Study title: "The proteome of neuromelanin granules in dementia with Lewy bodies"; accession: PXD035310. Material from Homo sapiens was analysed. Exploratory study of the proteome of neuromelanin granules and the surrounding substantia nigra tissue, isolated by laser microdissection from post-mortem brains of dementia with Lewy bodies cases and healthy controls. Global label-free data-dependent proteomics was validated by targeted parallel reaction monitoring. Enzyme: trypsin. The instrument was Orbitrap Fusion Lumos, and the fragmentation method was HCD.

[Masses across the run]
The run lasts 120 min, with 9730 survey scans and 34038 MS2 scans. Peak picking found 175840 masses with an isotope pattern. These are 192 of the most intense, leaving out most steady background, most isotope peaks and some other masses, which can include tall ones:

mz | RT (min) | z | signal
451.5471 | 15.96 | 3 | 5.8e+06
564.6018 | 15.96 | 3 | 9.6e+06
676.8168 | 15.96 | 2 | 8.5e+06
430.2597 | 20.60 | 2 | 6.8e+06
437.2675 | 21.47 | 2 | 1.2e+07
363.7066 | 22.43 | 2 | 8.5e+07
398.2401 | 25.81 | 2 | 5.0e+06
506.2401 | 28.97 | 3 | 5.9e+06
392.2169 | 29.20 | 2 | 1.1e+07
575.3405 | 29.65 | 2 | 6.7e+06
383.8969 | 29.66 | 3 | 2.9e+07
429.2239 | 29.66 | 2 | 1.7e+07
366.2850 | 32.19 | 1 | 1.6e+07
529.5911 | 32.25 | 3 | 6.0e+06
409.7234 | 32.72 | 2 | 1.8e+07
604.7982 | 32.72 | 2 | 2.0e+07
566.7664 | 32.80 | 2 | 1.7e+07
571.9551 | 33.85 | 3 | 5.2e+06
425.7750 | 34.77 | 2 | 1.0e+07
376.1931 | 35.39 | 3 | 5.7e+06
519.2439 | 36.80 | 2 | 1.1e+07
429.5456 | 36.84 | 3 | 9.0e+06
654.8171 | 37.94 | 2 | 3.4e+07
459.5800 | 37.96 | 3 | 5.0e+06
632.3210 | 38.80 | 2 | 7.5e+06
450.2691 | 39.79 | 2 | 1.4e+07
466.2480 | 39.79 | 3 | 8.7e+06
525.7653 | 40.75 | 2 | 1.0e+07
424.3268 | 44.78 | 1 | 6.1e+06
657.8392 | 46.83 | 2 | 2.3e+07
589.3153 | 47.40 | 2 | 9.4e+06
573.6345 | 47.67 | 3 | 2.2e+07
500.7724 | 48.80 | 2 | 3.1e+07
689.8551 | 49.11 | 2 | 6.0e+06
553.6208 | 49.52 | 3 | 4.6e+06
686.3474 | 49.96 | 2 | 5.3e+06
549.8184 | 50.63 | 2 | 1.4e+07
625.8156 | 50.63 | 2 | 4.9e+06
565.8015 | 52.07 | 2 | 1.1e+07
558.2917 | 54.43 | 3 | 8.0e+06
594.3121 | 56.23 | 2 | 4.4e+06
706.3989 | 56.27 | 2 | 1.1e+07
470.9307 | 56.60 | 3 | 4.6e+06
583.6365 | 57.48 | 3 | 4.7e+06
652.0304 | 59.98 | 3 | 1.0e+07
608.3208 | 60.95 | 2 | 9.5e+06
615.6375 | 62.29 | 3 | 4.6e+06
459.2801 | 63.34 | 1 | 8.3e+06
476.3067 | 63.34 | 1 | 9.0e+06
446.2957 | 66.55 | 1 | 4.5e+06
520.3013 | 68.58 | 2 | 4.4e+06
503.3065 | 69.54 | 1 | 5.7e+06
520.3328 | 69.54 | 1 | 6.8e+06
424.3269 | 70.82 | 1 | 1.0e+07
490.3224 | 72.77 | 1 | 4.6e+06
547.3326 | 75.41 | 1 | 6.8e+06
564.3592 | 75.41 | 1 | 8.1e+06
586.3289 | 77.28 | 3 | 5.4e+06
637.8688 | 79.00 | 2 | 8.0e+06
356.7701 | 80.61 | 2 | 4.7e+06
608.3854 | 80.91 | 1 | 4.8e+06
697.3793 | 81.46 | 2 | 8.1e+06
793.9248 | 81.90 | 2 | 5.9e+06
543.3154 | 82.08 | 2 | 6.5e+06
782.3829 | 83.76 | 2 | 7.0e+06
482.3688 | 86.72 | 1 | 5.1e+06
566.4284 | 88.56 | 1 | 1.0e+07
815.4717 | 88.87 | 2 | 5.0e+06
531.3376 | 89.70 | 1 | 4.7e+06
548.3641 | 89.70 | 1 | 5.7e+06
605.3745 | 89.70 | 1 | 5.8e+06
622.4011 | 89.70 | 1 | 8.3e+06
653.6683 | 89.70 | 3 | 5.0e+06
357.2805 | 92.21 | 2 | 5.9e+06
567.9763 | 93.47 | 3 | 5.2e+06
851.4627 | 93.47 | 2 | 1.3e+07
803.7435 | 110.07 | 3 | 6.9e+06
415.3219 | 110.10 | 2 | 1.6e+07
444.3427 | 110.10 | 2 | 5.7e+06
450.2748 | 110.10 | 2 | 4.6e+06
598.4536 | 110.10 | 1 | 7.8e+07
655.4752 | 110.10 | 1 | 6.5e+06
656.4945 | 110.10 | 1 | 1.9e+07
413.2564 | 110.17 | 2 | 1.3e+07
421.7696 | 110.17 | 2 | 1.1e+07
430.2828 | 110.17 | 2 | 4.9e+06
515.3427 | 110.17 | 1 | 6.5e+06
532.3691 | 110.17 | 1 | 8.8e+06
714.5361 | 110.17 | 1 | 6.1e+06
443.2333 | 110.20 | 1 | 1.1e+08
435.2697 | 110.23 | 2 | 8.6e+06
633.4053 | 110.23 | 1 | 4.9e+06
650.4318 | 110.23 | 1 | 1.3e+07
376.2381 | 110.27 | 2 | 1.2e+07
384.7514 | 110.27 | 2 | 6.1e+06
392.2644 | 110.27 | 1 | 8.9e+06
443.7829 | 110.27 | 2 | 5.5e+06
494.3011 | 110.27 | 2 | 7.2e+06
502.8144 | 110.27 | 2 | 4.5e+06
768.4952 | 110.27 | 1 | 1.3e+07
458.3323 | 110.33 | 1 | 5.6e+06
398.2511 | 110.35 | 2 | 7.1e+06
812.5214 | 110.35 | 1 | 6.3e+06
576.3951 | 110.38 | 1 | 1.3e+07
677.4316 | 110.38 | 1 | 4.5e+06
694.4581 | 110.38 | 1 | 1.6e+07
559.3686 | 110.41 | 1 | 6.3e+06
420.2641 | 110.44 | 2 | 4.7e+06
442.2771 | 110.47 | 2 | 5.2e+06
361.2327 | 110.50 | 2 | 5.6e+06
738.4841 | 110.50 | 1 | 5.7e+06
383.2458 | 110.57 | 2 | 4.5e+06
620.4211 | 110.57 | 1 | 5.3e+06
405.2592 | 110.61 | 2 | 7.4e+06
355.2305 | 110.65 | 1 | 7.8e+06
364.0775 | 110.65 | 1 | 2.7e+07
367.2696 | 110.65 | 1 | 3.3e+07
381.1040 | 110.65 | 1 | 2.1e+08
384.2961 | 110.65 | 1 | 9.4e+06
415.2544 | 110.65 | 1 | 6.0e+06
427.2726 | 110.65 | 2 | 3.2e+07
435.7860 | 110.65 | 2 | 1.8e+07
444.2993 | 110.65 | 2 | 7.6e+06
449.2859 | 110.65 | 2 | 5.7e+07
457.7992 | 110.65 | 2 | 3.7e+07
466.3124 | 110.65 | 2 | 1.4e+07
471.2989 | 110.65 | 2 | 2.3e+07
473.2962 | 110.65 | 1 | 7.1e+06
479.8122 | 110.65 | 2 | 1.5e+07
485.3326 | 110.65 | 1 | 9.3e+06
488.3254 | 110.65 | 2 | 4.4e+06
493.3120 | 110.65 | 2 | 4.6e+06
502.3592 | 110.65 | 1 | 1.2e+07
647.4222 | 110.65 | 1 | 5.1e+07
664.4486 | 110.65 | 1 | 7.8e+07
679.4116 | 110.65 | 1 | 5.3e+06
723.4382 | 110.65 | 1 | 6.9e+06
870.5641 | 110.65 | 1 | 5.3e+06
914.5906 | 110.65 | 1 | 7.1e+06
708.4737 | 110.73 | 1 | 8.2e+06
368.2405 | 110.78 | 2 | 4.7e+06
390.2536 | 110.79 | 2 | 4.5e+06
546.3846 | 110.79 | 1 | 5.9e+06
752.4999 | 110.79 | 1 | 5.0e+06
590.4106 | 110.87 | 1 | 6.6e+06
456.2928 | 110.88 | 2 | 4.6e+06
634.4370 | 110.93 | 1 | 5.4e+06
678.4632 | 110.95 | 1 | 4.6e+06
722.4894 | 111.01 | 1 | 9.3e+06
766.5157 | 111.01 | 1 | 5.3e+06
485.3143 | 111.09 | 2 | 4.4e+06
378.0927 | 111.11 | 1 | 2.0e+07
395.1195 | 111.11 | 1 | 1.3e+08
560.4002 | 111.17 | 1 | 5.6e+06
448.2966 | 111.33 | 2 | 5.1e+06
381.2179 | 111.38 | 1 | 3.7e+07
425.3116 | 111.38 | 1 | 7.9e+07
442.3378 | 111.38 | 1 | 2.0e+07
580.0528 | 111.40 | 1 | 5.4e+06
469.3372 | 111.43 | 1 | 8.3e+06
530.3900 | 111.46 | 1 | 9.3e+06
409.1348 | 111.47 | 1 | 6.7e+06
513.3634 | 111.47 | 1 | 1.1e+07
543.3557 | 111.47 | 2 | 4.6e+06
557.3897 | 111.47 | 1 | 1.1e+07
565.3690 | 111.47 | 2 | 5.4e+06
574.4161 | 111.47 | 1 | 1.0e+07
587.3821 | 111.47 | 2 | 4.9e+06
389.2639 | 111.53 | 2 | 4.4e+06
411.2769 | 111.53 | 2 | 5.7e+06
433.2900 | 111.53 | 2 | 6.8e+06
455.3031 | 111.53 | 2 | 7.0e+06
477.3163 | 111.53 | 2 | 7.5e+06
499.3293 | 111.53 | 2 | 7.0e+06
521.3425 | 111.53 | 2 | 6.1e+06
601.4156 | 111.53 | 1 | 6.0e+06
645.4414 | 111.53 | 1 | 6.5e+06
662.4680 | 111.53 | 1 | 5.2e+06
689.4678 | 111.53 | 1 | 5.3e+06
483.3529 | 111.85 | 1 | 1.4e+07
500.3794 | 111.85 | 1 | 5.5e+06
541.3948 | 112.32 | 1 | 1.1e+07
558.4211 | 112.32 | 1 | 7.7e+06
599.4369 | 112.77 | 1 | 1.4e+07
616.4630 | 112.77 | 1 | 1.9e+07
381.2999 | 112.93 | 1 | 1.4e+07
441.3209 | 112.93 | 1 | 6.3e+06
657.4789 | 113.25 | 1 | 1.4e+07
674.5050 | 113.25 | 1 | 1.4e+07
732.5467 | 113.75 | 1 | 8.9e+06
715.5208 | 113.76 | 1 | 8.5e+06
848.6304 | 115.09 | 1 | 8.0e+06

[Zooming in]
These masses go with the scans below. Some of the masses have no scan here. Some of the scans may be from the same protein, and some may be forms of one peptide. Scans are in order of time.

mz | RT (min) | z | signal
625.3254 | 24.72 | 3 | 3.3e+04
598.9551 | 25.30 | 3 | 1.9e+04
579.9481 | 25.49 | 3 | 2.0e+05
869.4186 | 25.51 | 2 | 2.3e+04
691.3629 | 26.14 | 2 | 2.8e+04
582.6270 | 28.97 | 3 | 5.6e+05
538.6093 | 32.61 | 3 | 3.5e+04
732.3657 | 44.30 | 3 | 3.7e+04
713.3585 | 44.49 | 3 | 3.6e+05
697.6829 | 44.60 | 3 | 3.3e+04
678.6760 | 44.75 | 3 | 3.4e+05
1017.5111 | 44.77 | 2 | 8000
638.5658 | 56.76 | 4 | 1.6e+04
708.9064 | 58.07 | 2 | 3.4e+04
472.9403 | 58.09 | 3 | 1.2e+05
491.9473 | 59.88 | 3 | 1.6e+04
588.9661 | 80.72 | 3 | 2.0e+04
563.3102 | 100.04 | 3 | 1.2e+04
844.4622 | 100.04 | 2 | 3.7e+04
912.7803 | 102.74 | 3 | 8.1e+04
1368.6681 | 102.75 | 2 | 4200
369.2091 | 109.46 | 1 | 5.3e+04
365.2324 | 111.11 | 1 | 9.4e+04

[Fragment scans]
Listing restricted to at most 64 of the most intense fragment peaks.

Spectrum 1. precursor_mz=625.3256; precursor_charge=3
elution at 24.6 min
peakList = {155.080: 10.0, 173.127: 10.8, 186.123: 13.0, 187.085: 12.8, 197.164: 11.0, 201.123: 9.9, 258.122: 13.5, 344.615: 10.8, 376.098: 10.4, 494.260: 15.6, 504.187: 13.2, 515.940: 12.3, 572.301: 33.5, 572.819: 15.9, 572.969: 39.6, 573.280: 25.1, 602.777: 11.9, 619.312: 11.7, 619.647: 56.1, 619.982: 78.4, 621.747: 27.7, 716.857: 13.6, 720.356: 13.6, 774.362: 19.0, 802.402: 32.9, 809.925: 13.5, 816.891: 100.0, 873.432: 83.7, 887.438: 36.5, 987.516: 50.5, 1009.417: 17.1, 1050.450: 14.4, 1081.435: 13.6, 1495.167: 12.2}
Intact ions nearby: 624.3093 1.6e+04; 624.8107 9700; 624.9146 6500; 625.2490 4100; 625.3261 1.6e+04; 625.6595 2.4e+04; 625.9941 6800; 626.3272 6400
First choice: KLSDDNTIGKEEIQQR (90%)
From: Spectrin alpha chain, non-erythrocytic 1 (SPTAN1, Q13813)
Assigned peaks: 816.89 (y14++), 873.43 (y15++), 619.98 (p-NH3+++ M+1), 619.65 (p-NH3+++), 987.52 (y8), 887.44 (b8), 802.40 (y6), 774.36 (b7), 494.26 (y8++), 186.12 (internal-GK), 619.31 (p-H2O+++), 173.13 (internal-LS-CO), 201.12 (internal-LS)

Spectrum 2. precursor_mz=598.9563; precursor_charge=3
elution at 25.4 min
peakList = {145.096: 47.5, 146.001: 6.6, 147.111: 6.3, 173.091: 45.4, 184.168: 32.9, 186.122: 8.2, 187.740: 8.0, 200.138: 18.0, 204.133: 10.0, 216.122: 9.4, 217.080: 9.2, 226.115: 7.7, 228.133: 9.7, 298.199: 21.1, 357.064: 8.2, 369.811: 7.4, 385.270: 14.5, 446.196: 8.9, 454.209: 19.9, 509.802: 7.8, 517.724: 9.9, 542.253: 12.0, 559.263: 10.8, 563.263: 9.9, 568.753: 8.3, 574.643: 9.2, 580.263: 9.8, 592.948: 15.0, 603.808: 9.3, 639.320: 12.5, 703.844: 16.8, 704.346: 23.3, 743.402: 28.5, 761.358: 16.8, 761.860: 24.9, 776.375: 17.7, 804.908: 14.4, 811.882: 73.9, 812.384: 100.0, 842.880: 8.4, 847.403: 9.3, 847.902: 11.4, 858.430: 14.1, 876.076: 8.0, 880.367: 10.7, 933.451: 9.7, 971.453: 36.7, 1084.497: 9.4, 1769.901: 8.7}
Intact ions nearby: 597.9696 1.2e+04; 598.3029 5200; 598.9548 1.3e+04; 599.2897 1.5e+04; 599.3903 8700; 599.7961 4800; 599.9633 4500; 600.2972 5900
First choice: TATDEAYK(+57.02)DPSNLQGK (70%)
From: Spectrin alpha chain, non-erythrocytic 1 (SPTAN1, Q13813), if the peptide is right
Assigned peaks: 812.38 (y14++ M+1), 811.88 (y14++), 145.10 (a2), 173.09 (b2), 743.40 (y7), 761.86 (y13++ M+1), 704.35 (y12++ M+1), 703.84 (y12++), 761.36 (y13++), 592.95 (p-H2O+++), 858.43 (y8), 639.32 (y11++), 847.90 (y15++ M+1), 204.13 (y2), 517.72 (b9-H2O++), 603.81 (y10++), 847.40 (y15++), 186.12 (y2-H2O), 147.11 (y1)

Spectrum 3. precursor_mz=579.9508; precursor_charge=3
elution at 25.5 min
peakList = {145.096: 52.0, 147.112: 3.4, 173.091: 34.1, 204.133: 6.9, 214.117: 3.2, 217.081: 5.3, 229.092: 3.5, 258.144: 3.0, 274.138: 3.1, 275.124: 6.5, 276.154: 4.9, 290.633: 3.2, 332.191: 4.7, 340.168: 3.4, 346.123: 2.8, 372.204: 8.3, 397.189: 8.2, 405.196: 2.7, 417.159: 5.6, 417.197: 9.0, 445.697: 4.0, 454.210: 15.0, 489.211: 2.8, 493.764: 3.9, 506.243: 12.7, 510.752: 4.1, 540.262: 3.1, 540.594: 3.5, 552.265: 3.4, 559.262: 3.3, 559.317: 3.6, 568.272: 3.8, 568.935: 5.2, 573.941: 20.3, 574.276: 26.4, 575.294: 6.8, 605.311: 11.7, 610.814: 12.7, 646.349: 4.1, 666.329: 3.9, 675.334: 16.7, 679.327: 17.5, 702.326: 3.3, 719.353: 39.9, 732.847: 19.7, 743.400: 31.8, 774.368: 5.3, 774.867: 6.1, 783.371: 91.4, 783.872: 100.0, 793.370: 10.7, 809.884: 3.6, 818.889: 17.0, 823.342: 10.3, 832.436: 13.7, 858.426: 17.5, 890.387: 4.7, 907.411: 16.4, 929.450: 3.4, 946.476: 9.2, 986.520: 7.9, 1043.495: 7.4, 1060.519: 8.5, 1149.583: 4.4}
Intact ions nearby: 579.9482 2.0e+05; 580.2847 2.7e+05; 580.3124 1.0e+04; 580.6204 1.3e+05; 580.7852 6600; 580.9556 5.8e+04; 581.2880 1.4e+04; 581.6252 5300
First choice: TATDEAYKDPSNLQGK (99%)
From: Spectrin alpha chain, non-erythrocytic 1 (SPTAN1, Q13813)
Assigned peaks: 783.87 (y14++ M+1), 783.37 (y14++), 145.10 (a2), 173.09 (b2), 743.40 (y7), 574.28 (p-H2O+++ M+1), 573.94 (p-H2O+++), 732.85 (y13++), 858.43 (y8), 818.89 (y15++), 675.33 (y12++), 610.81 (y11++), 372.20 (y7++), 986.52 (y9), 204.13 (y2), 575.29 (y10++), 774.87 (y14-H2O++ M+1), 417.16 (internal-ATDE), 774.37 (y14-H2O++), 217.08 (internal-TD), 332.19 (y3), 1149.58 (y10), 646.35 (y6), 666.33 (y12-H2O++), 493.76 (y9++), 809.88 (y15-H2O++), 559.32 (y5), 147.11 (y1), 274.14 (b3), 346.12 (internal-TDE), 489.21 (b9-H2O++)

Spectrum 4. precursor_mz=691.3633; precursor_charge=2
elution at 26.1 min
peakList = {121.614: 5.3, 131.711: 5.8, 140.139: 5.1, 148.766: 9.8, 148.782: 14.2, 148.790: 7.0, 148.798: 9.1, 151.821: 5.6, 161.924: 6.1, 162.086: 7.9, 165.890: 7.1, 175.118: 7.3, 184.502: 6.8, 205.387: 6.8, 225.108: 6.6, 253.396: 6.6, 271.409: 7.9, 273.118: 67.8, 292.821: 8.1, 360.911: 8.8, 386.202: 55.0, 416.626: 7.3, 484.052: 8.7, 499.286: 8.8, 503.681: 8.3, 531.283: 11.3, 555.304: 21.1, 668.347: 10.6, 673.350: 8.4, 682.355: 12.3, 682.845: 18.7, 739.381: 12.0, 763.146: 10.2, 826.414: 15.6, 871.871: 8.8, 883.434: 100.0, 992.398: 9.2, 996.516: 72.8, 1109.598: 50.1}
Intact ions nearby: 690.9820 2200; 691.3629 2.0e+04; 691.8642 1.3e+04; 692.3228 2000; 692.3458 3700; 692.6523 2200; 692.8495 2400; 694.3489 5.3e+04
First choice: (+57.02)-SQLLGSAHEVQR (50%)
From: Spectrin alpha chain, non-erythrocytic 1 (SPTAN1, Q13813), if the peptide is right
Assigned peaks: 883.43 (y8), 996.52 (y9), 273.12 (b2), 386.20 (b3), 1109.60 (y10), 555.30 (y10++), 682.85 (p-NH3++), 826.41 (y7), 682.36 (p-H2O++), 739.38 (y6), 531.28 (y4), 668.35 (y5), 499.29 (b4), 175.12 (y1)

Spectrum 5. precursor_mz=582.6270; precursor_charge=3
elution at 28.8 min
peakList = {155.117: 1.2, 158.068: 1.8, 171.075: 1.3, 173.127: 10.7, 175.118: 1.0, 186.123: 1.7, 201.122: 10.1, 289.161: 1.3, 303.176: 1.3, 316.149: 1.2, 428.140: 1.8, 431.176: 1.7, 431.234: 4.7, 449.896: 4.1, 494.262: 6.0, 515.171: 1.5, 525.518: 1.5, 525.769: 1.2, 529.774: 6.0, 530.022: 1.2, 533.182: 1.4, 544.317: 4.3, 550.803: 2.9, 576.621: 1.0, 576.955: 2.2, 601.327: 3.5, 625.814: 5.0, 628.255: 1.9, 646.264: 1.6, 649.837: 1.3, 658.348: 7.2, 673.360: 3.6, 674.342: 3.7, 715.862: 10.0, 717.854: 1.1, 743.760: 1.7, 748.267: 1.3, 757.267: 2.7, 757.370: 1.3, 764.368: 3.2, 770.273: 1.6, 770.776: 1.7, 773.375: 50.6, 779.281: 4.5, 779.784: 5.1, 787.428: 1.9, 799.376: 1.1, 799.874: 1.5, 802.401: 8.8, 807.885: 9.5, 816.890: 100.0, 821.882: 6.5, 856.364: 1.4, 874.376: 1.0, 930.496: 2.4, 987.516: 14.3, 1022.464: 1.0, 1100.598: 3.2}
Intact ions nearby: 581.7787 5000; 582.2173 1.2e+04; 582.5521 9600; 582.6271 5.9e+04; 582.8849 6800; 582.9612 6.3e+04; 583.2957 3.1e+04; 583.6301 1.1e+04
Relative to scan 1, the neutral mass is about 128.10 Da lighter. The peaks in common include that scan's y6, y8, y8++ and y14++. Moved by the same mass: scan 1's b7 to 646.26 (b6 here).
First choice: LSDDNTIGKEEIQQR (99%)
From: Spectrin alpha chain, non-erythrocytic 1 (SPTAN1, Q13813)
Assigned peaks: 816.89 (y14++), 773.38 (y13++), 987.52 (y8), 173.13 (a2), 201.12 (b2), 715.86 (y12++), 807.89 (y14-H2O++), 802.40 (y6), 658.35 (y11++), 494.26 (y8++), 431.23 (y3), 544.32 (y4), 673.36 (y5), 601.33 (y10++), 1100.60 (y9), 764.37 (y13-H2O++), 550.80 (y9++), 930.50 (y7), 628.26 (b6-H2O), 431.18 (b4), 186.12 (internal-GK), 646.26 (b6), 649.84 (y11-NH3++), 303.18 (y2), 316.15 (b3), 175.12 (y1), 576.62 (p-H2O+++)

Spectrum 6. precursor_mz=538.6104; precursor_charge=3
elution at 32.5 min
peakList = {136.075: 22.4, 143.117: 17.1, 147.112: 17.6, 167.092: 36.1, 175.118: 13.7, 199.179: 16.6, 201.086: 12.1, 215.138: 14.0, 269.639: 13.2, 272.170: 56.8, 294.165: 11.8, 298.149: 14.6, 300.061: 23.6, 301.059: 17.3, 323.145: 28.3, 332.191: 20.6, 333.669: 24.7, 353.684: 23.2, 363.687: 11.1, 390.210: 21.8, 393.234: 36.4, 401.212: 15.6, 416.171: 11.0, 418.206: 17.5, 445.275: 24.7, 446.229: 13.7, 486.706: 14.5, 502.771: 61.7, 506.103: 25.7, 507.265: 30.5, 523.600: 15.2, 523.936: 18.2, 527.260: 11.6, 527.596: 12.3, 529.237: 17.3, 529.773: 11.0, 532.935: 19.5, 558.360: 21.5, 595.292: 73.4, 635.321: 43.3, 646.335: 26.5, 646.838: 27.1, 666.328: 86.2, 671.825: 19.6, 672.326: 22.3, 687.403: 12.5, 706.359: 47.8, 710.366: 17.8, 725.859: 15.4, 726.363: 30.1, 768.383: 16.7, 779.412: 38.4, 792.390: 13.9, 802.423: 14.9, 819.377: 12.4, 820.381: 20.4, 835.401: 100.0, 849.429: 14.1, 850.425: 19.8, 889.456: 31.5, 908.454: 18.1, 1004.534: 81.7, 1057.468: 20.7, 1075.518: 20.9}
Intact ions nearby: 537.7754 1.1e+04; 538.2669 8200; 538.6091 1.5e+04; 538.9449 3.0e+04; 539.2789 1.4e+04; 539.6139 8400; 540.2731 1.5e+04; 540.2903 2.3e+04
First choice: H(+57.02)QALQAEIAGHEPR (55%); else (+57.02)-HQALQAEIAGHEPR (30%)
Positional isomers that this scan does not fully resolve.
From: Spectrin alpha chain, non-erythrocytic 1 (SPTAN1, Q13813)
Assigned peaks (best match): 835.40 (b7), 666.33 (y6), 595.29 (y5), 272.17 (y2), 706.36 (b6), 635.32 (b5), 779.41 (y7), 167.09 (a1), 507.27 (b4), 323.15 (b2), 646.84 (y12++ M+1), 646.34 (y12++), 333.67 (y6++), 353.68 (b6++), 672.33 (b12++ M+1), 390.21 (y7++), 671.83 (b12++), 532.94 (p-NH3+++), 908.45 (y8), 710.37 (y13++), 418.21 (b7++), 401.21 (y3), 298.15 (y5++), 175.12 (y1), 269.64 (y4++), 201.09 (internal-AE), 529.77 (b10-H2O++)

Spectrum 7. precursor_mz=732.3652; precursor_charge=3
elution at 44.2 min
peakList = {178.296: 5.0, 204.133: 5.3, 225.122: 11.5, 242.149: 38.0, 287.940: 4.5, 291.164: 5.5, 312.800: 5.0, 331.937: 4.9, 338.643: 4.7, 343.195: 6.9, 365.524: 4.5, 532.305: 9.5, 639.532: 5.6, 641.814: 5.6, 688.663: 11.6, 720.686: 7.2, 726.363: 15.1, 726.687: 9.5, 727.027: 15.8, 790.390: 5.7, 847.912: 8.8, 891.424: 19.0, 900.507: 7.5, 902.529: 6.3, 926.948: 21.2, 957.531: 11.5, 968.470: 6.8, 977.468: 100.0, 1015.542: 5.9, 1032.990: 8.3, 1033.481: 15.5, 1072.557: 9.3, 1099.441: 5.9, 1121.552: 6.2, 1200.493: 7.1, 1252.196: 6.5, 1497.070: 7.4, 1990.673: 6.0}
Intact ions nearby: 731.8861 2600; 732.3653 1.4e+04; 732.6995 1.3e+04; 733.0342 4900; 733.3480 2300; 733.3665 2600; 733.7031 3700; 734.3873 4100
First choice: not identified

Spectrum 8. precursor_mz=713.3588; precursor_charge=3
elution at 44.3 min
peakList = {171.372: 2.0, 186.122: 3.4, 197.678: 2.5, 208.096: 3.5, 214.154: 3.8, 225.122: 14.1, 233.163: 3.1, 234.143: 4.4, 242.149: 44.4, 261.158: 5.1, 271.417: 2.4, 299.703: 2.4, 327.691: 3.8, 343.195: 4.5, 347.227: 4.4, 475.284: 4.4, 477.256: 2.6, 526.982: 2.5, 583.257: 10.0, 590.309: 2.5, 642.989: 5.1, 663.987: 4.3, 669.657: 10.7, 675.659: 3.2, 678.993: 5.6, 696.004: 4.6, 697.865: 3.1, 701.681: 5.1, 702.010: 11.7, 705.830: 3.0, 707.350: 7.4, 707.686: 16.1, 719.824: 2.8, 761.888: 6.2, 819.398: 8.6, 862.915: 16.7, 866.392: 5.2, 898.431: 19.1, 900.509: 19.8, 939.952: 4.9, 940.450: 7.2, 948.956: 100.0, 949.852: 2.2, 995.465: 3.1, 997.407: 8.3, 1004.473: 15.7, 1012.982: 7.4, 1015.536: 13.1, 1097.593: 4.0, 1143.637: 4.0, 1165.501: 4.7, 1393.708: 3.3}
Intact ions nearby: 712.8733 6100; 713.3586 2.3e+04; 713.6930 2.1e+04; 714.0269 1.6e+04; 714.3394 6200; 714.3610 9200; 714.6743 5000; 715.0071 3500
First choice: LQTASDESYKDPTNIQLSK (99%)
From: a variant or close relative of Spectrin alpha chain, non-erythrocytic 1 (SPTAN1, Q13813)
Assigned peaks: 948.96 (y17++), 242.15 (b2), 900.51 (y8), 898.43 (y16++), 862.92 (y15++), 707.69 (p-H2O+++ M+1), 1004.47 (y18-NH3++), 225.12 (b2-NH3), 1015.54 (y9), 819.40 (y14++), 1012.98 (y18++), 707.35 (p-H2O+++), 940.45 (y17-NH3++), 761.89 (y13++), 939.95 (y17-H2O++), 343.20 (b3), 475.28 (y4), 234.14 (y2), 347.23 (y3), 1143.64 (y10), 214.15 (a2), 675.66 (y18+++)

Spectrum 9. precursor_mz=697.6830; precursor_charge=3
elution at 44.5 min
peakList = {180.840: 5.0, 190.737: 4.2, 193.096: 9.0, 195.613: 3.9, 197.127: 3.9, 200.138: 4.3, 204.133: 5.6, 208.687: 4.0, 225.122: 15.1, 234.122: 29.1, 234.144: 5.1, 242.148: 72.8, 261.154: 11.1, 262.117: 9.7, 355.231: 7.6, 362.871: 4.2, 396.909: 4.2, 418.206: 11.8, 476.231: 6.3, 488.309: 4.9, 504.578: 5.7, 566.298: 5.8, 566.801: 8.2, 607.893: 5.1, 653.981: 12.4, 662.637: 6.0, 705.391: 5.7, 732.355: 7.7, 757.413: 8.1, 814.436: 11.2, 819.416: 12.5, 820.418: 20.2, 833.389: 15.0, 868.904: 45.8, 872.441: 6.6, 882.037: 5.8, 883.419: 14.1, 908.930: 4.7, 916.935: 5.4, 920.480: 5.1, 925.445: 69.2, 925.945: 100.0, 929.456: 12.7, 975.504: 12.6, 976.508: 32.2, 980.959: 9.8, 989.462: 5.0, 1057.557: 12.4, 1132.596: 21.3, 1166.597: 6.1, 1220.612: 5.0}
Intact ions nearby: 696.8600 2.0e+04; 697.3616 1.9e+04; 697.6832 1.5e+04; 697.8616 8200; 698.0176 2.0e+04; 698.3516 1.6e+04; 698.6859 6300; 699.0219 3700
First choice: LQIASDENYKDPTNLQGK(+57.02) (40%); else LQIASDENYK(+57.02)DPTNLQGK (15%); else LQIASDENYKD(+57.02)PTNLQGK (15%)
Positional isomers that this scan does not fully resolve.
From: Spectrin alpha chain, non-erythrocytic 1 (SPTAN1, Q13813), if the peptide is right
Assigned peaks (best match): 925.95 (y16++ M+1), 242.15 (b2), 925.45 (y16++), 868.90 (y15++), 225.12 (b2-NH3), 833.39 (y14++), 929.46 (y8), 1057.56 (y9), 814.44 (y7), 261.15 (y2), 980.96 (y17-NH3++), 732.36 (y12++), 355.23 (b3), 204.13 (y1), 916.94 (y16-NH3++), 1220.61 (y10)

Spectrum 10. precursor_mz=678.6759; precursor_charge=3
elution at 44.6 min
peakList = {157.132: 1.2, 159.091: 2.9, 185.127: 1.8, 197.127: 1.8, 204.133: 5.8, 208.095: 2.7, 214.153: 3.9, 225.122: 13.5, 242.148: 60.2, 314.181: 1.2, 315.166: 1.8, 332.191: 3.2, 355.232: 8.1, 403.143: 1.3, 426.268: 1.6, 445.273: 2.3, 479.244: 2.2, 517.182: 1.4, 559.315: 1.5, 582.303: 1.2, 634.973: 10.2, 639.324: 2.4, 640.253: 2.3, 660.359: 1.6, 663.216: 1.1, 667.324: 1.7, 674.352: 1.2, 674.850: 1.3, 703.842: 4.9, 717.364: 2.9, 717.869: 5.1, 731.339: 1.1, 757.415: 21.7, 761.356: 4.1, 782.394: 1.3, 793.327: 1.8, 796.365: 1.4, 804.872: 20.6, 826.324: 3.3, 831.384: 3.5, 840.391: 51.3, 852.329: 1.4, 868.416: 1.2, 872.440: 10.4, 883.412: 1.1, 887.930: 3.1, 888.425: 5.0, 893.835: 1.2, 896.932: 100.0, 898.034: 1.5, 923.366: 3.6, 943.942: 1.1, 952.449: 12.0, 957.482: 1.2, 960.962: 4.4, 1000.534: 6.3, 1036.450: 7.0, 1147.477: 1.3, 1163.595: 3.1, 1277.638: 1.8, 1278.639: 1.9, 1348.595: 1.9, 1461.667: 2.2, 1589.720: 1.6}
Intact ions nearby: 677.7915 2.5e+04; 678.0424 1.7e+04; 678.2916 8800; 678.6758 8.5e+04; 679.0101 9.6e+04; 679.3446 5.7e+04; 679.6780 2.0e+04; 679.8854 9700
First choice: LQIASDENYKDPTNLQGK (99%)
From: Spectrin alpha chain, non-erythrocytic 1 (SPTAN1, Q13813)
Assigned peaks: 896.93 (y16++), 242.15 (b2), 840.39 (y15++), 757.42 (y7), 804.87 (y14++), 225.12 (b2-NH3), 952.45 (y17-NH3++), 872.44 (y8), 355.23 (b3), 1000.53 (y9), 204.13 (y2), 888.43 (y16-NH3++), 703.84 (y12++), 960.96 (y17++), 761.36 (y13++), 214.15 (a2), 831.38 (y15-H2O++), 332.19 (y3), 887.93 (y16-H2O++), 1163.60 (y10), 639.32 (y11++), 445.27 (y4), 1278.64 (y11 M+1), 185.13 (internal-IA), 1277.64 (y11), 315.17 (y3-NH3), 660.36 (y6), 426.27 (b4), 1589.72 (b14), 559.32 (y5), 796.37 (y14-NH3++), 403.14 (internal-ASDE), 157.13 (internal-IA-CO), 582.30 (y10++), 314.18 (y3-H2O)

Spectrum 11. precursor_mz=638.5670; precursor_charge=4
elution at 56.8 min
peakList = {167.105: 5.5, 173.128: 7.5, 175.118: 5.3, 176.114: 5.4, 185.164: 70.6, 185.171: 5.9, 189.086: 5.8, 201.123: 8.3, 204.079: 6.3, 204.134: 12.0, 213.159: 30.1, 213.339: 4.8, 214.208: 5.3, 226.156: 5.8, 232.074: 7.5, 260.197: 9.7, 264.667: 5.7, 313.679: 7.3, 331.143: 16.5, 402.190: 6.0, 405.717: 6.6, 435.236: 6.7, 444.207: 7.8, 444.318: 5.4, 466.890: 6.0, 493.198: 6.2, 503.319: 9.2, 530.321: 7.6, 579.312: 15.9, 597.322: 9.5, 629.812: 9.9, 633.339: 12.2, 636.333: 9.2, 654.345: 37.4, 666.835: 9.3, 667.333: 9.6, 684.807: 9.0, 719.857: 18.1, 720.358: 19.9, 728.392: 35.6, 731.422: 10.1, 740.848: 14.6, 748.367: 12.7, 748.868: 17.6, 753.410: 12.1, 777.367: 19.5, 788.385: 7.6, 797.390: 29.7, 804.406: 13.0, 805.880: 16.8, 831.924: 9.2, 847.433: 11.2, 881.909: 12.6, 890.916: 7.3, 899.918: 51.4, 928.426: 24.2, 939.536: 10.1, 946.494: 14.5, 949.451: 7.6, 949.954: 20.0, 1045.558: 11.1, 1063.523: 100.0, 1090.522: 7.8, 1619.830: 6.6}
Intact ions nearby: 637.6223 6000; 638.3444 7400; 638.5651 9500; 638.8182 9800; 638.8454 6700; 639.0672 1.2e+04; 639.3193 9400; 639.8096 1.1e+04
First choice: (+57.02)-EKEPIVGSTDYGKDEDSAEALLK (25%); else EK(+57.02)EPIVGSTDYGKDEDSAEALLK (5%); else E(+57.02)KEPIVGSTDYGKDEDSAEALLK (5%)
Positional isomers that this scan does not fully resolve.
From: Spectrin alpha chain, non-erythrocytic 1 (SPTAN1, Q13813), if the peptide is right
Assigned peaks (best match): 899.92 (y17++), 654.35 (b5), 720.36 (y13++ M+1), 777.37 (y14++), 719.86 (y13++), 753.41 (b6), 731.42 (y7), 260.20 (y2), 636.33 (b5-H2O), 1090.52 (y10), 444.21 (b3), 949.45 (y18++), 890.92 (y17-H2O++), 405.72 (b7++), 444.32 (y4)

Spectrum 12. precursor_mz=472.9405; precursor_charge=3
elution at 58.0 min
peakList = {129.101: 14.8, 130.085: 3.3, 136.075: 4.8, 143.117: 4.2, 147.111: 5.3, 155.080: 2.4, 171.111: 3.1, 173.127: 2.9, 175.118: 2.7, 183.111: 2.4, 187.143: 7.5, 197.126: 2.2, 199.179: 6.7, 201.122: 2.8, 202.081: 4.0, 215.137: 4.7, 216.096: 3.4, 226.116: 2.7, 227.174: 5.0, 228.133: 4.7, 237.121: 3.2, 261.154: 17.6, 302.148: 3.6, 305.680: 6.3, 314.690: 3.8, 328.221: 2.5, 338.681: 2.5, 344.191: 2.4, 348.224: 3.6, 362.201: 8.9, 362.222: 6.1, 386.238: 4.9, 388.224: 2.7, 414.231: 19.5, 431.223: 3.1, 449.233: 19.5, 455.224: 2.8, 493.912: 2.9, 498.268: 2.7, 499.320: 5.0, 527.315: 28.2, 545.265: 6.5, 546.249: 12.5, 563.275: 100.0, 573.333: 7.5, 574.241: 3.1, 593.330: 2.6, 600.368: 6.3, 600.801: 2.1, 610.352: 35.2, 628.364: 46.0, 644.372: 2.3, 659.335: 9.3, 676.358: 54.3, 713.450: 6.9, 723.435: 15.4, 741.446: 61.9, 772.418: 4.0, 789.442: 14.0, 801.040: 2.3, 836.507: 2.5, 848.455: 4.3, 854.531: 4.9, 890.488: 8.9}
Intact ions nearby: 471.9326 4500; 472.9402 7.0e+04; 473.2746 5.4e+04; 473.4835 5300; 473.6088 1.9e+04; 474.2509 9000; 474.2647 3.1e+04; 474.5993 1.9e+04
First choice: KGDILTLLNSTNK (99%)
From: Spectrin alpha chain, non-erythrocytic 1 (SPTAN1, Q13813)
Assigned peaks: 563.28 (y5), 741.45 (b7), 676.36 (y6), 628.36 (b6), 610.35 (b6-H2O), 527.32 (b5), 414.23 (b4), 449.23 (y4), 261.15 (y2), 723.44 (b7-H2O), 129.10 (y1-H2O), 789.44 (y7), 546.25 (y5-NH3), 659.34 (y6-NH3), 362.20 (y3), 890.49 (y8), 187.14 (internal-LT-CO), 713.45 (a7), 199.18 (internal-IL-CO), 545.27 (y5-H2O), 305.68 (b6-H2O++), 600.37 (a6), 362.22 (b7-H2O++), 147.11 (y1), 227.17 (internal-IL), 499.32 (a5), 386.24 (a4), 854.53 (b8), 215.14 (internal-LT), 228.13 (internal-LN), 202.08 (internal-NS), 772.42 (y7-NH3), 216.10 (internal-TN), 130.09 (y1-NH3), 431.22 (y4-H2O), 328.22 (internal-ILT), 338.68 (y6++), 344.19 (y3-H2O), 197.13 (internal-LT-H2O)

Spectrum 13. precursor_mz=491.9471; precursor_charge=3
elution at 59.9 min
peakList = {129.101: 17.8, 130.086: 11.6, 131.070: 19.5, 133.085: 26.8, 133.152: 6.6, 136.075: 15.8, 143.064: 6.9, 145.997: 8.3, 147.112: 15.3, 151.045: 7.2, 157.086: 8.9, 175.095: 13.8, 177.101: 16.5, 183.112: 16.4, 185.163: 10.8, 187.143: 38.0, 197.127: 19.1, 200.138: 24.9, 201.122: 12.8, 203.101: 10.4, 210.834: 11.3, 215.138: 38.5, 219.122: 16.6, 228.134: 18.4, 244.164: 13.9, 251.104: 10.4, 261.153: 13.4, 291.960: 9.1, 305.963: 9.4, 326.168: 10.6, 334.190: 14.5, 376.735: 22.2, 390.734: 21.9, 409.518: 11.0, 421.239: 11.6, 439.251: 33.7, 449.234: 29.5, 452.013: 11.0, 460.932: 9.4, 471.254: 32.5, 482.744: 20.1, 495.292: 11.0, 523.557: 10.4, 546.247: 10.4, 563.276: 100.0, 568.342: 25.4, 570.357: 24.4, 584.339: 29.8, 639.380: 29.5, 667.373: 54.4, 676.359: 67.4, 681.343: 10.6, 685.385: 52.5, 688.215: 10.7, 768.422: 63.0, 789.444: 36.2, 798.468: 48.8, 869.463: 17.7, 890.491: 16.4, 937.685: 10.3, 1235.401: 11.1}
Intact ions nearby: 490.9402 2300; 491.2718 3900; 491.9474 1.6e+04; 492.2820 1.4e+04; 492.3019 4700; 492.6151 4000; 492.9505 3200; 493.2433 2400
First choice: (+57.02)-KGDILTLLNSTNK (40%); else KGD(+57.02)ILTLLNSTNK (20%); else K(+57.02)GDILTLLNSTNK (10%)
Positional isomers that this scan does not fully resolve.
From: Spectrin alpha chain, non-erythrocytic 1 (SPTAN1, Q13813), if the peptide is right
Assigned peaks (best match): 563.28 (y5), 676.36 (y6), 667.37 (b6-H2O), 685.39 (b6), 798.47 (b7), 215.14 (internal-LT), 187.14 (internal-LT-CO), 789.44 (y7), 471.25 (b4), 584.34 (b5), 449.23 (y4), 200.14 (internal-LN-CO), 390.73 (b7-H2O++), 197.13 (internal-LT-H2O), 228.13 (internal-LN), 129.10 (y1-H2O), 890.49 (y8), 147.11 (y1), 334.19 (b6-H2O++), 261.15 (y2), 130.09 (y1-NH3), 546.25 (y5-NH3)

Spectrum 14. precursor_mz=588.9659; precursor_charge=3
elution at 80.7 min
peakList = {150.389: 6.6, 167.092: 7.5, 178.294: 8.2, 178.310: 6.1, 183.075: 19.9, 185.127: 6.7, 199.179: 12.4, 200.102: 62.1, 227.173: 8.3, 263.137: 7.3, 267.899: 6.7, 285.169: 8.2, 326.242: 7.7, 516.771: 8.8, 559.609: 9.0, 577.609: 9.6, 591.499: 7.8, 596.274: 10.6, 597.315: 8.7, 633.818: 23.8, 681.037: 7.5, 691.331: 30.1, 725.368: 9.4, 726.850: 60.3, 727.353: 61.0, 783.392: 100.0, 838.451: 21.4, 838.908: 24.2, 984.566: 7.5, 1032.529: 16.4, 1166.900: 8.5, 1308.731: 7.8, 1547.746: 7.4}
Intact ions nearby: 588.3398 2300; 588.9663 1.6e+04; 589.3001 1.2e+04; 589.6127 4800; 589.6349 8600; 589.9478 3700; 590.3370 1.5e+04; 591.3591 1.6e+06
First choice: AQLADSFH(+57.02)LQQFFR (90%)
From: Spectrin alpha chain, non-erythrocytic 1 (SPTAN1, Q13813)
Assigned peaks: 783.39 (y12++), 200.10 (b2), 727.35 (y11++ M+1), 726.85 (y11++), 691.33 (y10++), 838.91 (y13-NH3++), 633.82 (y9++), 838.45 (y6), 183.08 (b2-NH3), 1032.53 (y7), 725.37 (y5), 516.77 (y7++), 597.32 (y4), 185.13 (internal-LA)

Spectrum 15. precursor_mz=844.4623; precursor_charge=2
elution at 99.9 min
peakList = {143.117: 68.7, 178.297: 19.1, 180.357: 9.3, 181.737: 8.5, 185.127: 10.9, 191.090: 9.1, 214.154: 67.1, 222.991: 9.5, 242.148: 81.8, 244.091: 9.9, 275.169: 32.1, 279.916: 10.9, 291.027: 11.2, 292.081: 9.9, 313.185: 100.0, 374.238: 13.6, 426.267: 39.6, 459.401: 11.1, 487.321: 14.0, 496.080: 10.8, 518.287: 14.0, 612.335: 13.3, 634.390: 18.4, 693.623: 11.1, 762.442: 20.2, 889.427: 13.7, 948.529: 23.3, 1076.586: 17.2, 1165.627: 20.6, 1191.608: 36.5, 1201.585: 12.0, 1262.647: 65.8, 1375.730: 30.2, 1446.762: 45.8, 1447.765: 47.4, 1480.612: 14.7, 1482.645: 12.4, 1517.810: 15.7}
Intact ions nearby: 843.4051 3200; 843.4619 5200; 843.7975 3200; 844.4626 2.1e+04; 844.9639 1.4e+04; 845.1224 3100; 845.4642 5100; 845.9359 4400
First choice: (+57.02)-LAALADQWQFLVQK (85%)
From: Spectrin alpha chain, non-erythrocytic 1 (SPTAN1, Q13813)
Assigned peaks: 313.19 (b3), 242.15 (b2), 143.12 (a1), 214.15 (a2), 1262.65 (y10), 1447.77 (y12 M+1), 1446.76 (y12), 426.27 (b4), 1191.61 (y9), 275.17 (y2), 1375.73 (y11), 948.53 (y7), 762.44 (y6), 634.39 (y5), 1076.59 (y8), 1517.81 (y13), 487.32 (y4), 374.24 (y3), 612.34 (b6), 1201.59 (b10), 185.13 (internal-AL), 244.09 (internal-DQ)

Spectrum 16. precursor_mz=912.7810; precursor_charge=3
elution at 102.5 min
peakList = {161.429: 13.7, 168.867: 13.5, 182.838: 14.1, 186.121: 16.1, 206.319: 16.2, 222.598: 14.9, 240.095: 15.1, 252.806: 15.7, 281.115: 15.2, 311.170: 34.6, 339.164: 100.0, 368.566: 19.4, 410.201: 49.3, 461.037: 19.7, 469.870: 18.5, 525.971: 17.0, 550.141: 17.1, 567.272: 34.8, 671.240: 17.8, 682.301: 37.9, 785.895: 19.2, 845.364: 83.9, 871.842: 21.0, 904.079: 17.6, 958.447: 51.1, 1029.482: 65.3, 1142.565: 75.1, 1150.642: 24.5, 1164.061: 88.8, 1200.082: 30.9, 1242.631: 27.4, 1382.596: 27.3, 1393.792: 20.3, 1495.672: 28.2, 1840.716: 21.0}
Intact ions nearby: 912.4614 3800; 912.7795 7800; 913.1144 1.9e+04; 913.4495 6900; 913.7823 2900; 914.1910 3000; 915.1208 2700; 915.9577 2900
First choice: (-17.03)-QQVAPTDDETGKELVLALYDYQEK (90%)
From: Spectrin alpha chain, non-erythrocytic 1 (SPTAN1, Q13813)
Assigned peaks: 339.16 (b3), 1164.06 (y20++), 845.36 (y6), 1142.57 (y9), 1029.48 (y8), 958.45 (y7), 410.20 (b4), 682.30 (y5), 567.27 (y4), 311.17 (a3), 1495.67 (b14), 1382.60 (b13), 186.12 (internal-GK), 240.10 (b2)

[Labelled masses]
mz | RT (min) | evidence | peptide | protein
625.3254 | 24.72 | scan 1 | KLSDDNTIGKEEIQQR | SPTAN1
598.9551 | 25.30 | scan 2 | TATDEAYK(+57.02)DPSNLQGK (uncertain) | SPTAN1, if the peptide is right
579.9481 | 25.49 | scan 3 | TATDEAYKDPSNLQGK | SPTAN1
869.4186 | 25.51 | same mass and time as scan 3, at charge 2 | TATDEAYKDPSNLQGK | SPTAN1
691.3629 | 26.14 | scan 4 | (+57.02)-SQLLGSAHEVQR (only a guess) | SPTAN1, if the peptide is right
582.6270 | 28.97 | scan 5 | LSDDNTIGKEEIQQR | SPTAN1
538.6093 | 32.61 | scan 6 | H(+57.02)QALQAEIAGHEPR (site uncertain) | SPTAN1
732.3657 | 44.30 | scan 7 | unlabelled | -
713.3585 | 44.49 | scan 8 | LQTASDESYKDPTNIQLSK | a variant or close relative of SPTAN1
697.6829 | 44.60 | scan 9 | LQIASDENYKDPTNLQGK(+57.02) (only a guess) | SPTAN1, if the peptide is right
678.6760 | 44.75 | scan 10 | LQIASDENYKDPTNLQGK | SPTAN1
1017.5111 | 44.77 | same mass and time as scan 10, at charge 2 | LQIASDENYKDPTNLQGK | SPTAN1
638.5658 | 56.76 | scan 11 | (+57.02)-EKEPIVGSTDYGKDEDSAEALLK (only a guess) | SPTAN1, if the peptide is right
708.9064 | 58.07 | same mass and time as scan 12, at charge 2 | KGDILTLLNSTNK | SPTAN1
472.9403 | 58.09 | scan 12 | KGDILTLLNSTNK | SPTAN1
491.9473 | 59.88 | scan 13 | (+57.02)-KGDILTLLNSTNK (only a guess) | SPTAN1, if the peptide is right
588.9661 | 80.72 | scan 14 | AQLADSFH(+57.02)LQQFFR | SPTAN1
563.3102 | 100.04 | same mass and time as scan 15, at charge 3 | (+57.02)-LAALADQWQFLVQK | SPTAN1
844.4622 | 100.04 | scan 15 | (+57.02)-LAALADQWQFLVQK | SPTAN1
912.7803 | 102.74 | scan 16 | (-17.03)-QQVAPTDDETGKELVLALYDYQEK | SPTAN1
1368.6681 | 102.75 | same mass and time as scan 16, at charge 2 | (-17.03)-QQVAPTDDETGKELVLALYDYQEK | SPTAN1
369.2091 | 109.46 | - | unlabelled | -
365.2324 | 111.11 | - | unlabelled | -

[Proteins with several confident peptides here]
- Scans 1, 3, 5, 6, 8, 10, 12, 14, 15 and 16: 10 peptides of Spectrin alpha chain, non-erythrocytic 1 (SPTAN1, Q13813) or of its close relatives. Scans 2, 4, 9, 11 and 13 may belong here too.